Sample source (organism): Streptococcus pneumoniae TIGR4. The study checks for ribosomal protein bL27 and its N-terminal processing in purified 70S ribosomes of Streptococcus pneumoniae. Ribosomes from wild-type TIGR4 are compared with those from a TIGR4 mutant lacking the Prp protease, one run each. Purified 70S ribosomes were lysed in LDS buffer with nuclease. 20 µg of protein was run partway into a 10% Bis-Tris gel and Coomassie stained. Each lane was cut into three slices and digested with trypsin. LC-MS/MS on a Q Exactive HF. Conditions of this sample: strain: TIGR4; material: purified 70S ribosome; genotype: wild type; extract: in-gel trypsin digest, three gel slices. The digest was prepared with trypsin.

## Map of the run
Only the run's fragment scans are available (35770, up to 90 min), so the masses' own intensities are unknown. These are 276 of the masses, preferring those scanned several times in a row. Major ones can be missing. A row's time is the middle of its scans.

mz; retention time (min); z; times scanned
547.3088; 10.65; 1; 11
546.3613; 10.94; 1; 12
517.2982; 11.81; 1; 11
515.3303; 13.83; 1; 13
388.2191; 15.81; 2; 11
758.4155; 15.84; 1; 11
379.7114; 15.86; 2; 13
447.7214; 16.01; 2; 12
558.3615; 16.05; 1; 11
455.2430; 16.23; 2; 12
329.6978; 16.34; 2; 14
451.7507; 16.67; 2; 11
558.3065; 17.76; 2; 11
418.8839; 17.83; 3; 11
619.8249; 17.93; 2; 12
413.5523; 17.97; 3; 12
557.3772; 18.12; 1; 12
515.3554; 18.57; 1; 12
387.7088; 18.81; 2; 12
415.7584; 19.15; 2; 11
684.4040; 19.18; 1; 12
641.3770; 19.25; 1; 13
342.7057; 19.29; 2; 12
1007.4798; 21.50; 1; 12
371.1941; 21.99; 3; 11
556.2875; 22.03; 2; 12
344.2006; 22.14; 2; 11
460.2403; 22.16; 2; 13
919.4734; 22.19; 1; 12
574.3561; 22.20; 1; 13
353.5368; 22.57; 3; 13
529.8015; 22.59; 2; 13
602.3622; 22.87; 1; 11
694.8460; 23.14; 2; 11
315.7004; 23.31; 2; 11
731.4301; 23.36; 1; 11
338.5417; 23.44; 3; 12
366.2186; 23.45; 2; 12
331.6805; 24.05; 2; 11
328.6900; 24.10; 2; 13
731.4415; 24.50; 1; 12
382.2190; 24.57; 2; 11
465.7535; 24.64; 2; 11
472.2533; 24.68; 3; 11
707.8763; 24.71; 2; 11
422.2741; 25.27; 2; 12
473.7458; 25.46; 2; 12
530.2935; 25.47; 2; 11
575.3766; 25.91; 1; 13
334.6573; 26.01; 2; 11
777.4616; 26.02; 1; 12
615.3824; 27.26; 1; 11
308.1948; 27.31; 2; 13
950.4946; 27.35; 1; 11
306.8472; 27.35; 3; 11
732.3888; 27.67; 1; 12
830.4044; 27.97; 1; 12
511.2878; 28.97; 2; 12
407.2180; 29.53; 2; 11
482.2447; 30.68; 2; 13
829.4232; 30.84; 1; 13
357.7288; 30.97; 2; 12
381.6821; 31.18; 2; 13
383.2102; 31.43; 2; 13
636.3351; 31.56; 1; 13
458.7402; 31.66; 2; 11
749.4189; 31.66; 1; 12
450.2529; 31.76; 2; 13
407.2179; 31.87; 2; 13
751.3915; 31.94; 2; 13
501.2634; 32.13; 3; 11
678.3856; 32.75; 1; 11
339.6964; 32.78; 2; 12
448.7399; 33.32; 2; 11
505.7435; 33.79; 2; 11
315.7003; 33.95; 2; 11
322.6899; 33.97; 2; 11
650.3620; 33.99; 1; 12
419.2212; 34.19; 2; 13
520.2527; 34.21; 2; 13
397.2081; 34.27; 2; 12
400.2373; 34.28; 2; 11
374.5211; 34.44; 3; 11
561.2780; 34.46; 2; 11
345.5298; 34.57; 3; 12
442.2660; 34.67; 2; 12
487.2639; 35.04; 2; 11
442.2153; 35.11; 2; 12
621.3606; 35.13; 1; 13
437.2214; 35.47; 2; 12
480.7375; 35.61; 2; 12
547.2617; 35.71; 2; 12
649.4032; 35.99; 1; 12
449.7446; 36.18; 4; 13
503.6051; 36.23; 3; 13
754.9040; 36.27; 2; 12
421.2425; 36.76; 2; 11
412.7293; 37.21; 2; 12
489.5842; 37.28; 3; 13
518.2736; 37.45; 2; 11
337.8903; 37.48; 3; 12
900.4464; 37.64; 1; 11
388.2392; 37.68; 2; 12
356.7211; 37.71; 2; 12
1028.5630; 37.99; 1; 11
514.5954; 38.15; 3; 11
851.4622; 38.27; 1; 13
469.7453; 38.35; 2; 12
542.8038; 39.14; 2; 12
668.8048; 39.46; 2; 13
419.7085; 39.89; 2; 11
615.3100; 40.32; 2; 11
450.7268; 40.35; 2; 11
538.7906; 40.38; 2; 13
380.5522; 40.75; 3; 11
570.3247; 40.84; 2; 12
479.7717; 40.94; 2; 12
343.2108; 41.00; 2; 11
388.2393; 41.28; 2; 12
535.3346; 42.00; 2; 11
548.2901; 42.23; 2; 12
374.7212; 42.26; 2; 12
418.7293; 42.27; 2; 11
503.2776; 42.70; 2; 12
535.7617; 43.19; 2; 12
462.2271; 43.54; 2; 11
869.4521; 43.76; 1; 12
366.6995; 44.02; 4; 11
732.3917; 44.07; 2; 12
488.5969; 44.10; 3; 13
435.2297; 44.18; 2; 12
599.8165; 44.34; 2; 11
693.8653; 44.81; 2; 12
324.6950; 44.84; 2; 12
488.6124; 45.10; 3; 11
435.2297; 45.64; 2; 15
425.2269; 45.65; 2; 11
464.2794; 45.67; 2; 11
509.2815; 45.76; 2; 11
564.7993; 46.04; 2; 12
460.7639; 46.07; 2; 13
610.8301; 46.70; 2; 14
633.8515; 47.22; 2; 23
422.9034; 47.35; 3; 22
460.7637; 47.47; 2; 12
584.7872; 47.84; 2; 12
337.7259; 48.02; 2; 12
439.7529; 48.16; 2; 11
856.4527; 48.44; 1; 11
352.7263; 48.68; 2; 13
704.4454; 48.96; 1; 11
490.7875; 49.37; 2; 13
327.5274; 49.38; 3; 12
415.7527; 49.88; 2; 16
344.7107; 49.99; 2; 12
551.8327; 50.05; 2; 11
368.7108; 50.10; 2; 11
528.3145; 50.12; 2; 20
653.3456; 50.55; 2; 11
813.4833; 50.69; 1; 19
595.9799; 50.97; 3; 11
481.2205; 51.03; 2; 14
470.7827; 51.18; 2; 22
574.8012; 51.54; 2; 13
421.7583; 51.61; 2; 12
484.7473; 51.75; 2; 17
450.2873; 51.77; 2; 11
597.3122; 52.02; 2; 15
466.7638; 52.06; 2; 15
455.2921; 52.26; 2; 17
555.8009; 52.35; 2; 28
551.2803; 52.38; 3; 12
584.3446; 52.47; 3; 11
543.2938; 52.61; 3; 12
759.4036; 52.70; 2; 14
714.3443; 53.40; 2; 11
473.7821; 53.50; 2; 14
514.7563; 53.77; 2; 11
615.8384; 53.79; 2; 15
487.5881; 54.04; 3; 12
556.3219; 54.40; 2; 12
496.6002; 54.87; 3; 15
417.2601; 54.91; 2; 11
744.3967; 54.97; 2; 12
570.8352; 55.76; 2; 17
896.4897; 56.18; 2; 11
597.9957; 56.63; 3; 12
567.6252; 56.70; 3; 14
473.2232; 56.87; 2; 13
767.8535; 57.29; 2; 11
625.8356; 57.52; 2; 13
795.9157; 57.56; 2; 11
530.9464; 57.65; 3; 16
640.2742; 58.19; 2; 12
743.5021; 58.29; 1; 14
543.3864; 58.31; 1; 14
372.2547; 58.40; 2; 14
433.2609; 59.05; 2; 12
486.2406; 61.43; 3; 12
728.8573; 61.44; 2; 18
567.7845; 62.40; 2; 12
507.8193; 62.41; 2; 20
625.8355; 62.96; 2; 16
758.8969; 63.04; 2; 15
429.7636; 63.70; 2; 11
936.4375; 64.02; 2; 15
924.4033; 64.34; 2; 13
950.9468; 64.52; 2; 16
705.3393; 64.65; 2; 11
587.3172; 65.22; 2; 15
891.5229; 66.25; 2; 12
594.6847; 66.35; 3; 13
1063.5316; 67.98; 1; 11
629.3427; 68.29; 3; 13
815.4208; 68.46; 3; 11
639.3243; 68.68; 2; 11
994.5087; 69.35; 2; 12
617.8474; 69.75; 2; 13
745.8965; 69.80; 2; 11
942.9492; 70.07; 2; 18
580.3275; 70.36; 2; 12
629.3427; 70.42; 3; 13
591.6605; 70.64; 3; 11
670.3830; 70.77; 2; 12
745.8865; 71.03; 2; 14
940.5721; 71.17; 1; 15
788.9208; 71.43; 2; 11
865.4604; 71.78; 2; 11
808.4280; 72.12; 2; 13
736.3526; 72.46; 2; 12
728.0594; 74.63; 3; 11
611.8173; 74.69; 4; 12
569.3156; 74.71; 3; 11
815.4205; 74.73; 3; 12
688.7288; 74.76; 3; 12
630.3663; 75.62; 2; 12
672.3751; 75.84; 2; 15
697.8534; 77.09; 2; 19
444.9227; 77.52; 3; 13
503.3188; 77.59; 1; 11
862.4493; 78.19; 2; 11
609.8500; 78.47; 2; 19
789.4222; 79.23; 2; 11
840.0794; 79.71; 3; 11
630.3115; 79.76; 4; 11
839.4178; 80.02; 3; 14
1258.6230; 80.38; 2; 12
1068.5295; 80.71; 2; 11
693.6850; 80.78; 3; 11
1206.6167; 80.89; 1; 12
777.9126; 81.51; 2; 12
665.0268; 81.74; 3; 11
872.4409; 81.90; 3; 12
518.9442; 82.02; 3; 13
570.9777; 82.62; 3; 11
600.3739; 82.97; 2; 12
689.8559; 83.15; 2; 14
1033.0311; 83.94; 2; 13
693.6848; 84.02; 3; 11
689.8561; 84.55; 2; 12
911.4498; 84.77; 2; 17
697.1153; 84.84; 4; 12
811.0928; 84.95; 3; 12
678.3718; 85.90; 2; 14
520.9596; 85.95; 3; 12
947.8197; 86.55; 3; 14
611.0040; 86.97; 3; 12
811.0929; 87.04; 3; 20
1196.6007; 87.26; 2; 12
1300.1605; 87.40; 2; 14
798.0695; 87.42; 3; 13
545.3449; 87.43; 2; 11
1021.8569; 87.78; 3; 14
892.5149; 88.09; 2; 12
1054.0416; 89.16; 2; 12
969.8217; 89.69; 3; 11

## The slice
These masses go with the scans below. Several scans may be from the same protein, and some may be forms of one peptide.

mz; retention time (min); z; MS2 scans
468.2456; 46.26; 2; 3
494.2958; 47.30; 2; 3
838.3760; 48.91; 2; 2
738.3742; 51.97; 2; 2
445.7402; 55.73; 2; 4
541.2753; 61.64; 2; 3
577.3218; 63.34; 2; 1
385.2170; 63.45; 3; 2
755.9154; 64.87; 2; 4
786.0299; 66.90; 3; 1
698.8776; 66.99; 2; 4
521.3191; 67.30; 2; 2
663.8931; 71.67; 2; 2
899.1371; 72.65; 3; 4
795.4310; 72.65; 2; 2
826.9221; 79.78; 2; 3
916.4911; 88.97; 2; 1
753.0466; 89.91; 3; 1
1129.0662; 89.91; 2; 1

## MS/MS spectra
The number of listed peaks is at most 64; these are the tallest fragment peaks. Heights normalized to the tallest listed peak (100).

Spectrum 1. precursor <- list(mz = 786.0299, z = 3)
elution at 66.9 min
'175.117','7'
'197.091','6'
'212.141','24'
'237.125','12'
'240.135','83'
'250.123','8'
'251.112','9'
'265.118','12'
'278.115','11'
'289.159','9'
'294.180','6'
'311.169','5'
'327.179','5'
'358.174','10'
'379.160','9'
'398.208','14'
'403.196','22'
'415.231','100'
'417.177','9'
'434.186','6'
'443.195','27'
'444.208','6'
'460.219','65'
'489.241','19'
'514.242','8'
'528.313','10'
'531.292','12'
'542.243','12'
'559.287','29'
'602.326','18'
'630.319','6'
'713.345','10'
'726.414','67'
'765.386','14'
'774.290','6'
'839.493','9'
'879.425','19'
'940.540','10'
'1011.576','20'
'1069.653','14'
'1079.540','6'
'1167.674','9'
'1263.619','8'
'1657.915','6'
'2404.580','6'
Peptide: TYNYVYSSDPSSLNYLAENR, 99%
Protein: Oligopeptide-binding protein AliB (aliB, P0A4G0)
Labelled peaks:
- y1 +R, 175.117
- y2 +N, 289.159
- y4 +AE, 489.241
- y5 +L, 602.326
- y6 +Y, 765.386
- y7 +N, 879.425
- y9 +SL, 1079.540
- y11 +PS, 1263.619
- b2 +TY, 265.118
- b3 +N, 379.160
- a2, 237.125

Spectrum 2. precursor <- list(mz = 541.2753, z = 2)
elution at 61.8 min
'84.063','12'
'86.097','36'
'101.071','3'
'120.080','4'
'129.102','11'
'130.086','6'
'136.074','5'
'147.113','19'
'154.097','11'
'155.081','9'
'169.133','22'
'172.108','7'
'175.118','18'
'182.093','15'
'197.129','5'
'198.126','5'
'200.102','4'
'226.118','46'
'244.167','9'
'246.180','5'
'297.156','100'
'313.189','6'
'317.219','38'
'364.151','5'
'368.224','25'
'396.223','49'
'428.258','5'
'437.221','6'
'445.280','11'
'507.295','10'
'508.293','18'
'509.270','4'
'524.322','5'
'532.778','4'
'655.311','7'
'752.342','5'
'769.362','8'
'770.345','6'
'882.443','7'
Peptide: QAINFAFDR, 99%
Protein: Oligopeptide-binding protein AliB (aliB, P0A4G0)
Labelled peaks:
- y1 +R, 175.118
- y3 +FD, 437.221
- y5 +FA, 655.311
- y6 +N, 769.362
- y7 +I, 882.443
- b2 +QA, 200.102
- b3 +I, 313.189
- y6-NH3, 752.342
- b2-H2O, 182.093
- a1, 101.071
- a2, 172.108
- imm. L/I, 86.097
- imm. F, 120.080

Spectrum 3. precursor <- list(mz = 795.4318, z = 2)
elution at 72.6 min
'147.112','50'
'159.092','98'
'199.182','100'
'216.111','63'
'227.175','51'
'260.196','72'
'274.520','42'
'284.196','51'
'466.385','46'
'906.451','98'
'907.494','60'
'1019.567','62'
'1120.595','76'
Peptide: LLGWTIGNTTTGDIK, 90%
Protein: PTS system, IIC component (SP_0647, A0A0H2UP20)
Labelled peaks:
- y1 +K, 147.112
- y2 +I, 260.196
- y9, 906.451
- b2 +LL, 227.175
- b3 +G, 284.196
- a2, 199.182
- imm. W, 159.092

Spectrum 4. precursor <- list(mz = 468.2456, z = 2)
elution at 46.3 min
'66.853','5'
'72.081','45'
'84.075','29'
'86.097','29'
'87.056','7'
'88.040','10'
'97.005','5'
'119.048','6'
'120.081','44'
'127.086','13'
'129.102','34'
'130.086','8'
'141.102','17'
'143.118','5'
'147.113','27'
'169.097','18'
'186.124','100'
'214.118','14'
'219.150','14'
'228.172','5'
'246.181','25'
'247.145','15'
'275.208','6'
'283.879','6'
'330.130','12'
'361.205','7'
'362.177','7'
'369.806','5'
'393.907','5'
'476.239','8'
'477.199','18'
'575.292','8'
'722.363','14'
Peptide: NVFVDDVK, 99%
Protein: Oligopeptide-binding protein AliB (aliB, P0A4G0)
Labelled peaks:
- y1 +K, 147.113
- y2 +V, 246.181
- y3 +D, 361.205
- y4 +D, 476.239
- y6 +FV, 722.363
- b2 +NV, 214.118
- b5 +FVD, 575.292
- y1-H2O, 129.102
- y1-NH3, 130.086
- y2-H2O, 228.172
- a1, 87.056
- a2, 186.124
- internal VF-CO, 219.150
- internal VF, 247.145
- internal VDD, 330.130
- internal FVDD, 477.199
- imm. V, 72.081
- imm. D, 88.040
- imm. F, 120.081

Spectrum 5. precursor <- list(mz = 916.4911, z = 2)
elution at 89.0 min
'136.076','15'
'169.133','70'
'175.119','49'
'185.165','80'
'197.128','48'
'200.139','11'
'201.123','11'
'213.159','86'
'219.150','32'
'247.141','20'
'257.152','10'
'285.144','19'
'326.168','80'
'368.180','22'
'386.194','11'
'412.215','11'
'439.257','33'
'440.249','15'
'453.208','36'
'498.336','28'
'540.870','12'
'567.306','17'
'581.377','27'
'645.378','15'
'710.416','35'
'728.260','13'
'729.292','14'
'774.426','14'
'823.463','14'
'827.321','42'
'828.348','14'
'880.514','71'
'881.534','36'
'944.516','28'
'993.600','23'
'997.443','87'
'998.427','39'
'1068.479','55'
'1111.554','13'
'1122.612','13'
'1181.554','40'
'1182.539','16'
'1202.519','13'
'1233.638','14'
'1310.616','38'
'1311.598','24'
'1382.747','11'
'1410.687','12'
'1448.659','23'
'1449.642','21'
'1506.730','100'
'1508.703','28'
Peptide: VIIPVELAGIVC[Carbamidomethyl]DYDR, 90%
Protein: Capsular polysaccharide biosynthesis protein (SP_1837, A0A0H2URM1)
Labelled peaks:
- y1 +R, 175.119
- y3 +YD, 453.208
- y5 +C[Carbamidomethyl]D, 728.260
- y6 +V, 827.321
- y8 +GI, 997.443
- y9 +A, 1068.479
- y10 +L, 1181.554
- y11 +E, 1310.616
- y13 +PV, 1506.730
- b2 +VI, 213.159
- a2, 185.165
- internal PVE, 326.168
- internal IPVE, 439.257
- imm. Y, 136.076

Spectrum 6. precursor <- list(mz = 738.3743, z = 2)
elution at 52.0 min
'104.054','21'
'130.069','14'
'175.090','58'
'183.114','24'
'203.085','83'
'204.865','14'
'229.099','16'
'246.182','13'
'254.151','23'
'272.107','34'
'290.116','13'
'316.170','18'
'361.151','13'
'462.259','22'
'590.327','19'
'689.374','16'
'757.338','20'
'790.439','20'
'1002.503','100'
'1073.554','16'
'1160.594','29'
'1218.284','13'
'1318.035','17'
Peptide: MAISAPDTVQTDVK, 99%
Protein: Amino acid ABC transporter, permease protein (SP_1461, A0A0H2UQV7)
Labelled peaks:
- y2 +VK, 246.182
- y4 +TD, 462.259
- y6 +VQ, 689.374
- y7 +T, 790.439
- y9 +PD, 1002.503
- y10 +A, 1073.554
- y11 +S, 1160.594
- b2 +MA, 203.085
- b3 +I, 316.170
- a2, 175.090
- imm. M, 104.054

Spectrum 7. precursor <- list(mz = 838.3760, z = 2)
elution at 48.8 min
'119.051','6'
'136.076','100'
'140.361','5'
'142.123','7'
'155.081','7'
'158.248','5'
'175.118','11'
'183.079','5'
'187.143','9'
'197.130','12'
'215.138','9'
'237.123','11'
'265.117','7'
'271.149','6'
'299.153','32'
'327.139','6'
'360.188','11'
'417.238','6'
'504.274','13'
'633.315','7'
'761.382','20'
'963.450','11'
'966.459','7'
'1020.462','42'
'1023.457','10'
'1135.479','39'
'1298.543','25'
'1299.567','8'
Peptide: LTYYDGSDQESLER, 99%
Protein: Oligopeptide-binding protein AliB (aliB, P0A4G0)
Labelled peaks:
- y1 +R, 175.118
- y3 +LE, 417.238
- y4 +S, 504.274
- y5 +E, 633.315
- y6 +Q, 761.382
- y9 +GSD, 1020.462
- y10 +D, 1135.479
- y11 +Y, 1298.543
- b2 +LT, 215.138
- b2-H2O, 197.130
- b3-H2O, 360.188
- a2, 187.143
- internal TY-CO, 237.123
- internal TY, 265.117
- imm. Y, 136.076

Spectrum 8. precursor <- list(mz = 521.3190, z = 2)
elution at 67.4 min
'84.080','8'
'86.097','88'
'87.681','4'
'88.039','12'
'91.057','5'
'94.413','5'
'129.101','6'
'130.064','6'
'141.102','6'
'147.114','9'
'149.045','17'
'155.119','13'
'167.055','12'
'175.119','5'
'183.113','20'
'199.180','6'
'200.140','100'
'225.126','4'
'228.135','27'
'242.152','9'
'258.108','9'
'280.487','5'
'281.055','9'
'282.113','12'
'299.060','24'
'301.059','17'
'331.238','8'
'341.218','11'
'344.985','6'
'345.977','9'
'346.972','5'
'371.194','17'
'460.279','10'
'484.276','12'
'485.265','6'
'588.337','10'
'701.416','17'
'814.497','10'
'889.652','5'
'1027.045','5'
Peptide: NLIIQELAK, 99%
Protein: Capsular polysaccharide biosynthesis protein (SP_1837, A0A0H2URM1)
Labelled peaks:
- y1 +K, 147.114
- y3 +LA, 331.238
- y4 +E, 460.279
- y5 +Q, 588.337
- y6 +I, 701.416
- y7 +I, 814.497
- b2 +NL, 228.135
- b3 +I, 341.218
- y1-H2O, 129.101
- a2, 200.140
- internal IQ, 242.152
- internal QE, 258.108
- internal IQE, 371.194
- internal IIQE, 484.276
- imm. K-NH3, 84.080
- imm. L/I, 86.097

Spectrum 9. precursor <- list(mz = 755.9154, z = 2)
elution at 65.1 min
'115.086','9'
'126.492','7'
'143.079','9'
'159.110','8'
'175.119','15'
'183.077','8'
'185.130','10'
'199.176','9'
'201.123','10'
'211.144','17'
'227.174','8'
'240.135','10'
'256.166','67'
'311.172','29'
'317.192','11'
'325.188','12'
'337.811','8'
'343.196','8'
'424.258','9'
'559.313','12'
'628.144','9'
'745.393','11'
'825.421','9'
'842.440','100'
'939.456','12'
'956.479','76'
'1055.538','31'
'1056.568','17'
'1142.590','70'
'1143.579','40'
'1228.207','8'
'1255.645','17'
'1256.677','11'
Peptide: AAILSVNPGEIEAAR, 99%
Protein: Amino acid ABC transporter, permease protein (SP_1461, A0A0H2UQV7)
Labelled peaks:
- y1 +R, 175.119
- y3 +AA, 317.192
- y5 +IE, 559.313
- y7 +GE, 745.393
- y8 +P, 842.440
- y9 +N, 956.479
- y10 +V, 1055.538
- y11 +S, 1142.590
- y12 +L, 1255.645
- b2 +AA, 143.079
- b3 +I, 256.166
- y8-NH3, 825.421
- y9-NH3, 939.456
- a2, 115.086
- internal AI, 185.130
- internal LS, 201.123
- internal IL, 227.174
- internal VNP, 311.172

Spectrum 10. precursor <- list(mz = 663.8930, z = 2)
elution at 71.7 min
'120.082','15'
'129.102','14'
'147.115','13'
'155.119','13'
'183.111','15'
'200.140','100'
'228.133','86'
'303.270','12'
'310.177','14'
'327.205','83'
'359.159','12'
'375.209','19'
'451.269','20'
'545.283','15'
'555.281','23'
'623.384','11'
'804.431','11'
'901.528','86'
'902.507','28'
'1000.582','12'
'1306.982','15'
Peptide: NLVVPPNFVSIK, 90%
Protein: Oligopeptide-binding protein AliB (aliB, P0A4G0)
Labelled peaks:
- y1 +K, 147.115
- y8, 901.528
- y8 2+, 451.269
- y9 +V, 1000.582
- b2 +NL, 228.133
- b3 +V, 327.205
- y1-H2O, 129.102
- b3-NH3, 310.177
- a2, 200.140
- imm. F, 120.082

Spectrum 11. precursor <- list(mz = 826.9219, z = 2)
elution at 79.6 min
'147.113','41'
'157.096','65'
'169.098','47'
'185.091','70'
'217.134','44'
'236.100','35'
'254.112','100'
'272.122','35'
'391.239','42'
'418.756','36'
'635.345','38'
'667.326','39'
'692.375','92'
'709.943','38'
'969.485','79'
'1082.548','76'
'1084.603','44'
Peptide: ADPSSILYNGPFLMK, 90%
Protein: Oligopeptide-binding protein AliB (aliB, P0A4G0)
Labelled peaks:
- y1 +K, 147.113
- y3 +LM, 391.239
- y6 +GPF, 692.375
- y8 +YN, 969.485
- internal PSS-H2O, 254.112
- internal PSS, 272.122

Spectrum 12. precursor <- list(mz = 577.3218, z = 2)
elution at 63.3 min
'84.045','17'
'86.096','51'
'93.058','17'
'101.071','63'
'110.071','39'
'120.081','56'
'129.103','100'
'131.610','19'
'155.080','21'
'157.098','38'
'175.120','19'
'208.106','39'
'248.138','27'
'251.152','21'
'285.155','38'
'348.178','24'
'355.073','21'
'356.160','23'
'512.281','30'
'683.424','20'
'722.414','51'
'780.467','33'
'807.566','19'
Peptide: GVQFPIHLDK, 90%
Protein: Oligopeptide-binding protein AliB (aliB, P0A4G0)
Labelled peaks:
- y4, 512.281
- y6 +PI, 722.414
- b2 +GV, 157.098
- b3 +Q, 285.155
- a2, 129.103
- internal IH, 251.152
- imm. Q-NH3, 84.045
- imm. L/I, 86.096
- imm. Q, 101.071
- imm. H, 110.071
- imm. F, 120.081

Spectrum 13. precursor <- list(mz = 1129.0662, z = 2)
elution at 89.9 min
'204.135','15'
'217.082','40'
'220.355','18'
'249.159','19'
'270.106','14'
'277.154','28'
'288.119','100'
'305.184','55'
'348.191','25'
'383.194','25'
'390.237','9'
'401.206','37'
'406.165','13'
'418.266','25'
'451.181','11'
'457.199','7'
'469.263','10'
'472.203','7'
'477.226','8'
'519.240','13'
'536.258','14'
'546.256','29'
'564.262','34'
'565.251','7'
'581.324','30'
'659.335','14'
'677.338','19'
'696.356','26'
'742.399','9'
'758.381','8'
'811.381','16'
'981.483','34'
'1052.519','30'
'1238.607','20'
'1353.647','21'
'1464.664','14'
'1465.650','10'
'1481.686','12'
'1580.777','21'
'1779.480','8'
Peptide: SEALYLVQDSVAGLDDYITGK, 99%
Protein: Oligopeptide-binding protein AliB (aliB, P0A4G0)
Labelled peaks:
- y2 +GK, 204.135
- y3 +T, 305.184
- y4 +I, 418.266
- y5 +Y, 581.324
- y6 +D, 696.356
- y7 +D, 811.381
- y9 +GL, 981.483
- y10 +A, 1052.519
- y12 +SV, 1238.607
- y13 +D, 1353.647
- y14 +Q, 1481.686
- y15 +V, 1580.777
- b2 +SE, 217.082
- b3 +A, 288.119
- b4 +L, 401.206
- b5 +Y, 564.262
- b6 +L, 677.338
- y14-NH3, 1464.664
- b3-H2O, 270.106
- b4-H2O, 383.194
- b5-H2O, 546.256
- b6-H2O, 659.335
- internal LY-CO, 249.159
- internal LY, 277.154
- internal ALY, 348.191
- internal LYL, 390.237

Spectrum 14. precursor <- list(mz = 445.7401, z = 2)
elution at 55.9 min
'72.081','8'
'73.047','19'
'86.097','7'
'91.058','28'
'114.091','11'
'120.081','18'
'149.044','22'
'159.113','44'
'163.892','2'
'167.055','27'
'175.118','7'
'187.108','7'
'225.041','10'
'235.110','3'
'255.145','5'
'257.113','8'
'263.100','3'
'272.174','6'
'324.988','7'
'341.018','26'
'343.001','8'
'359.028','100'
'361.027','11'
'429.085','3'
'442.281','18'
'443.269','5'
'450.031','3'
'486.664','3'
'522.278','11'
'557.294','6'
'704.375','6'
Peptide: SVFDGIPR, 99%
Protein: Amino acid ABC transporter, permease protein (SP_1461, A0A0H2UQV7)
Labelled peaks:
- y1 +R, 175.118
- y2 +P, 272.174
- y4 +GI, 442.281
- y5 +D, 557.294
- y6 +F, 704.375
- b2 +SV, 187.108
- y2-NH3, 255.145
- a2, 159.113
- imm. V, 72.081
- imm. L/I, 86.097
- imm. F, 120.081

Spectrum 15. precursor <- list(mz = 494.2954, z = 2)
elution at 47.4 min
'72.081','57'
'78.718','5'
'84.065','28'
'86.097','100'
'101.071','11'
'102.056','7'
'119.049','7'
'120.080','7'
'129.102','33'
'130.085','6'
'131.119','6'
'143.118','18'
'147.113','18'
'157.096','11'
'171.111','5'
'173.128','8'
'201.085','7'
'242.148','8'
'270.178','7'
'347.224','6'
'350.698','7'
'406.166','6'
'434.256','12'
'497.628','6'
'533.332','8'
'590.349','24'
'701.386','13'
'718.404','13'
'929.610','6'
Peptide: VGIQGVSSIK, 99%
Protein: Oligopeptide-binding protein AliB (aliB, P0A4G0)
Labelled peaks:
- y1 +K, 147.113
- y3 +SI, 347.224
- y4 +S, 434.256
- y5 +V, 533.332
- y6 +G, 590.349
- y7 +Q, 718.404
- b2 +VG, 157.096
- b3 +I, 270.178
- y1-NH3, 130.085
- y7-NH3, 701.386
- y7-H2O 2+, 350.698
- a2, 129.102
- internal GI-CO, 143.118
- internal GI, 171.111
- internal IQ, 242.148
- imm. V, 72.081
- imm. L/I, 86.097
- imm. Q, 101.071

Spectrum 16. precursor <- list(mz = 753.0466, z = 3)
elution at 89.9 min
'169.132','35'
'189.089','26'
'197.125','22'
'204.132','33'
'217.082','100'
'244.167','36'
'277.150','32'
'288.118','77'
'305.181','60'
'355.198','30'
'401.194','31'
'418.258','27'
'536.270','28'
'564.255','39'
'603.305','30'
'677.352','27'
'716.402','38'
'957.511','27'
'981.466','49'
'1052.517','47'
Same neutral mass as scan 13, at another charge and at about the same time. The peaks in common include that scan's b2, b3, b6, y2, y3, y4 and y10.
Peptide: SEALYLVQDSVAGLDDYITGK, 90%
Protein: Oligopeptide-binding protein AliB (aliB, P0A4G0)
Labelled peaks:
- y2 +GK, 204.132
- y3 +T, 305.181
- y4 +I, 418.258
- y10, 1052.517
- b2 +SE, 217.082
- b3 +A, 288.118
- b6 +LYL, 677.352
- a2, 189.089

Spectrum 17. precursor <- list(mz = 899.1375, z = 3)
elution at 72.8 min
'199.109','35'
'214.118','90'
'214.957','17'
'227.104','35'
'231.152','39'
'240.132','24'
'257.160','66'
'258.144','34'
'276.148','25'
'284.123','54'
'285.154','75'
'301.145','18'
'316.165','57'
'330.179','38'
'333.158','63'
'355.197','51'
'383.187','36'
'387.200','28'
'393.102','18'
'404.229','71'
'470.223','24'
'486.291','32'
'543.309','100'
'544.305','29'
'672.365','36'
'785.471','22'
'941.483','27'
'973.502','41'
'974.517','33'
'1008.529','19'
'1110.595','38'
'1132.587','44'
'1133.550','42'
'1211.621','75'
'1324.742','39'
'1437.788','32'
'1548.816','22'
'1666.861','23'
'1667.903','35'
Peptide: GVGAFPEGVSQTQLITHSTLEGPIEK, 90%
Protein: PTS system, IIC component (SP_0647, A0A0H2UP20)
Labelled peaks:
- y4, 486.291
- y5 +G, 543.309
- y6 +E, 672.365
- y9 +STL, 973.502
- y10 +H, 1110.595
- y11 +T, 1211.621
- y13 +LI, 1437.788
- y17 2+, 941.483
- y21 2+, 1132.587
- b3 +GVG, 214.118
- b4 +A, 285.154
- y2-H2O, 258.144
- y14-NH3, 1548.816
- a4, 257.160
- internal PE-CO, 199.109
- internal PE, 227.104
- internal PEG, 284.123
- internal AFP, 316.165
- internal PEGVS, 470.223

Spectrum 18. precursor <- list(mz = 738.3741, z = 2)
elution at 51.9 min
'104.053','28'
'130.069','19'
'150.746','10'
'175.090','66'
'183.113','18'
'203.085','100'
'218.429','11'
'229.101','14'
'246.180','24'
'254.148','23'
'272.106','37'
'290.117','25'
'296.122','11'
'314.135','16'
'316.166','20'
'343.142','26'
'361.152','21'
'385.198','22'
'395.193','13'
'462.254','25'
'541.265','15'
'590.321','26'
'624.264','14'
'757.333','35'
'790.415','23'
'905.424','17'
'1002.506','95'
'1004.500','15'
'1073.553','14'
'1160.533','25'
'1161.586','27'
The same precursor as scan 6 and at about the same time. Recurring here: that scan's b2, b3, y2, y4, y9 and y10.
Peptide: MAISAPDTVQTDVK, 99%
Protein: Amino acid ABC transporter, permease protein (SP_1461, A0A0H2UQV7)
Labelled peaks:
- y2 +VK, 246.180
- y4 +TD, 462.254
- y5 +Q, 590.321
- y7 +TV, 790.415
- y9 +PD, 1002.506
- y10 +A, 1073.553
- b2 +MA, 203.085
- b3 +I, 316.166
- b4-H2O, 385.198
- a2, 175.090
- internal PDT-H2O, 296.122
- internal PDT, 314.135
- imm. M, 104.053

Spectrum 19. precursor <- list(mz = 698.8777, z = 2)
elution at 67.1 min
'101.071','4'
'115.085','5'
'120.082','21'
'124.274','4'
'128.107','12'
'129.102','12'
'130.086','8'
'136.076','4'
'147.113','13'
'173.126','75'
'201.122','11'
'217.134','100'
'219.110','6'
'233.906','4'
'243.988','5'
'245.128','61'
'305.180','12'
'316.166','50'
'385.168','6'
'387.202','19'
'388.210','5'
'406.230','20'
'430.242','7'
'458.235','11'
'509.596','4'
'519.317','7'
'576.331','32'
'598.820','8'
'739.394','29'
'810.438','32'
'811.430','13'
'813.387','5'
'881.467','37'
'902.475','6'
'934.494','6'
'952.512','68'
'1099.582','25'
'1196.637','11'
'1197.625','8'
Peptide: TVPFAAAYGLTGTK, 99%
Protein: Oligopeptide-binding protein AliB (aliB, P0A4G0)
Labelled peaks:
- y1 +K, 147.113
- y3 +GT, 305.180
- y4 +T, 406.230
- y5 +L, 519.317
- y6 +G, 576.331
- y7 +Y, 739.394
- y8 +A, 810.438
- y9 +A, 881.467
- y10 +A, 952.512
- y11 +F, 1099.582
- y12 +P, 1196.637
- y12 2+, 598.820
- b2 +TV, 201.122
- y1-H2O, 129.102
- y1-NH3, 130.086
- y10-H2O, 934.494
- a2, 173.126
- internal PF-CO, 217.134
- internal PF, 245.128
- internal PFA, 316.166
- internal PFAA, 387.202
- imm. F, 120.082
- imm. Y, 136.076

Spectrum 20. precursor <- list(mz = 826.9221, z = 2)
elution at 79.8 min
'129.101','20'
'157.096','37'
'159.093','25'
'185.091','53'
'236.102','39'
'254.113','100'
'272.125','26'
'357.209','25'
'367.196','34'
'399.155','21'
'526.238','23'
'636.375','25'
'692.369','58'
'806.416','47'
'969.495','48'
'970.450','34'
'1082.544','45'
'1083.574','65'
Peptide: ADPSSILYNGPFLMK, 60%
Protein: Oligopeptide-binding protein AliB (aliB, P0A4G0), if the peptide is right
Labelled peaks:
- y6, 692.369
- y7 +N, 806.416
- y8 +Y, 969.495
- y1-H2O, 129.101
- internal PSS-H2O, 254.113
- internal PSS, 272.125

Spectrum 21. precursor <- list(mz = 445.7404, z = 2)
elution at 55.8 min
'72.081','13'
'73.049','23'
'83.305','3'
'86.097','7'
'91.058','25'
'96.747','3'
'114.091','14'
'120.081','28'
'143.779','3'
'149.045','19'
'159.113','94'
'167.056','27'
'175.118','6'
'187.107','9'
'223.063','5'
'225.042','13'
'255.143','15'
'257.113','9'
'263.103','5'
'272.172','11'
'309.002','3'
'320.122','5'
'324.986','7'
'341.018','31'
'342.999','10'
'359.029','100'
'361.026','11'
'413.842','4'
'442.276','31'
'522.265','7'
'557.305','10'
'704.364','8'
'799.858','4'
The same precursor as scan 14 and at about the same time. Shared peaks include that scan's b2, y1, y2, y4, y5 and y6.
Peptide: SVFDGIPR, 99%
Protein: Amino acid ABC transporter, permease protein (SP_1461, A0A0H2UQV7)
Labelled peaks:
- y1 +R, 175.118
- y2 +P, 272.172
- y4 +GI, 442.276
- y5 +D, 557.305
- y6 +F, 704.364
- b2 +SV, 187.107
- y2-NH3, 255.143
- a2, 159.113
- internal FD, 263.103
- internal FDG, 320.122
- imm. V, 72.081
- imm. L/I, 86.097
- imm. F, 120.081

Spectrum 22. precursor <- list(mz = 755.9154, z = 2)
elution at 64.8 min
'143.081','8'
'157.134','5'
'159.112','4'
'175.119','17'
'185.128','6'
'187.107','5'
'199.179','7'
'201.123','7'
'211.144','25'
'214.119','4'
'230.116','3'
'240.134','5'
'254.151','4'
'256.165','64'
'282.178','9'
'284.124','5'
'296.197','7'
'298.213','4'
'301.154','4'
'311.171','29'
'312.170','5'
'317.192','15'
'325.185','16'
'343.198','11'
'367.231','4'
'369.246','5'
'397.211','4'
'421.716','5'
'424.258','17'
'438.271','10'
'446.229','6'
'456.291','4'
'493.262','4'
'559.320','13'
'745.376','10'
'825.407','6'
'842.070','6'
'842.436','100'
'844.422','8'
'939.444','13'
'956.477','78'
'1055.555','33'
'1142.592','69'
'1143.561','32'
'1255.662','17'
Same precursor as scan 9 and at about the same time. The peaks in common include scan 9's y3, y5, y7, y8, y9, y10, y11 and y12.
Peptide: AAILSVNPGEIEAAR, 99%
Protein: Amino acid ABC transporter, permease protein (SP_1461, A0A0H2UQV7)
Labelled peaks:
- y1 +R, 175.119
- y3 +AA, 317.192
- y4 +E, 446.229
- y5 +I, 559.320
- y7 +GE, 745.376
- y8 +P, 842.436
- y8 2+, 421.716
- y9 +N, 956.477
- y10 +V, 1055.555
- y11 +S, 1142.592
- y12 +L, 1255.662
- b2 +AA, 143.081
- b3 +I, 256.165
- b4 +L, 369.246
- y8-NH3, 825.407
- y9-NH3, 939.444
- b5-H2O, 438.271
- internal AI-CO, 157.134
- internal SV-CO, 159.112
- internal AI, 185.128
- internal SV, 187.107
- internal LS, 201.123
- internal VN, 214.119
- internal PGE, 284.124
- internal AIL, 298.213
- internal VNP, 311.171

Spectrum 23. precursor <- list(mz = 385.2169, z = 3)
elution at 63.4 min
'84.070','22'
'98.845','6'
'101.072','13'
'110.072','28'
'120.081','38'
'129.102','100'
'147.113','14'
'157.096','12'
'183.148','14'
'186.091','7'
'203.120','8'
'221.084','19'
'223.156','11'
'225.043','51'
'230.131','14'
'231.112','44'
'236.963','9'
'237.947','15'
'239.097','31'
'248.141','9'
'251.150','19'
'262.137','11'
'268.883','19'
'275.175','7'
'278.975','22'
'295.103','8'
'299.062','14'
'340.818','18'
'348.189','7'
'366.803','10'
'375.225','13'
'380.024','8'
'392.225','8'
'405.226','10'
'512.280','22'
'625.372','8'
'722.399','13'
Peptide: GVQFPIHLDK, 99%
Protein: Oligopeptide-binding protein AliB (aliB, P0A4G0)
Labelled peaks:
- y1 +K, 147.113
- y2 +D, 262.137
- y3 +L, 375.225
- y4 +H, 512.280
- y5 +I, 625.372
- b2 +GV, 157.096
- a2, 129.102
- imm. Q, 101.072
- imm. H, 110.072
- imm. F, 120.081

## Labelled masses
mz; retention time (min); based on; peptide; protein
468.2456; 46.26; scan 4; NVFVDDVK; aliB
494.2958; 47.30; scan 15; VGIQGVSSIK; aliB
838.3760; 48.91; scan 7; LTYYDGSDQESLER; aliB
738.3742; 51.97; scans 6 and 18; MAISAPDTVQTDVK; Amino acid ABC transporter, permease protein (A0A0H2UQV7)
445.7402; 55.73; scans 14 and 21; SVFDGIPR; Amino acid ABC transporter, permease protein (A0A0H2UQV7)
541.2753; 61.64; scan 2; QAINFAFDR; aliB
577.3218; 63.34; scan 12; GVQFPIHLDK; aliB
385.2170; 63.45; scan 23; GVQFPIHLDK; aliB
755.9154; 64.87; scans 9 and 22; AAILSVNPGEIEAAR; Amino acid ABC transporter, permease protein (A0A0H2UQV7)
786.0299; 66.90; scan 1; TYNYVYSSDPSSLNYLAENR; aliB
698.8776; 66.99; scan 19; TVPFAAAYGLTGTK; aliB
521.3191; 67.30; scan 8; NLIIQELAK; Capsular polysaccharide biosynthesis protein (A0A0H2URM1)
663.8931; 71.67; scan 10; NLVVPPNFVSIK; aliB
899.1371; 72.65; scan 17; GVGAFPEGVSQTQLITHSTLEGPIEK; PTS system, IIC component (A0A0H2UP20)
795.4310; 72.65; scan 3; LLGWTIGNTTTGDIK; PTS system, IIC component (A0A0H2UP20)
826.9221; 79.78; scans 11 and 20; ADPSSILYNGPFLMK; aliB
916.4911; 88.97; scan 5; VIIPVELAGIVC[Carbamidomethyl]DYDR; Capsular polysaccharide biosynthesis protein (A0A0H2URM1)
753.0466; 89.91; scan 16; SEALYLVQDSVAGLDDYITGK; aliB
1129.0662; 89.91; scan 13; SEALYLVQDSVAGLDDYITGK; aliB

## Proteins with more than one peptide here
- Scans 1, 2, 4, 7, 10, 11, 12, 13, 15, 16, 19 and 23: 10 peptides of Oligopeptide-binding protein AliB (aliB, P0A4G0). These scans cover residues 34-53, 131-151, 206-220, 241-262, 338-346, 365-376, 428-437, 445-454 and 592-605 of its 652 residues. Scan 20 may belong here too.
- Scans 3 and 17: 2 peptides of PTS system, IIC component (SP_0647, A0A0H2UP20). These scans cover residues 416-456 of its 491 residues.
- Scans 5 and 8: 2 peptides of Capsular polysaccharide biosynthesis protein (SP_1837, A0A0H2URM1). These scans cover residues 125-140 and 328-336 of its 408 residues.
- Scans 6, 9, 14, 18, 21 and 22: 3 peptides of Amino acid ABC transporter, permease protein (SP_1461, A0A0H2UQV7). These scans cover residues 29-36, 144-158 and 249-262 of its 266 residues.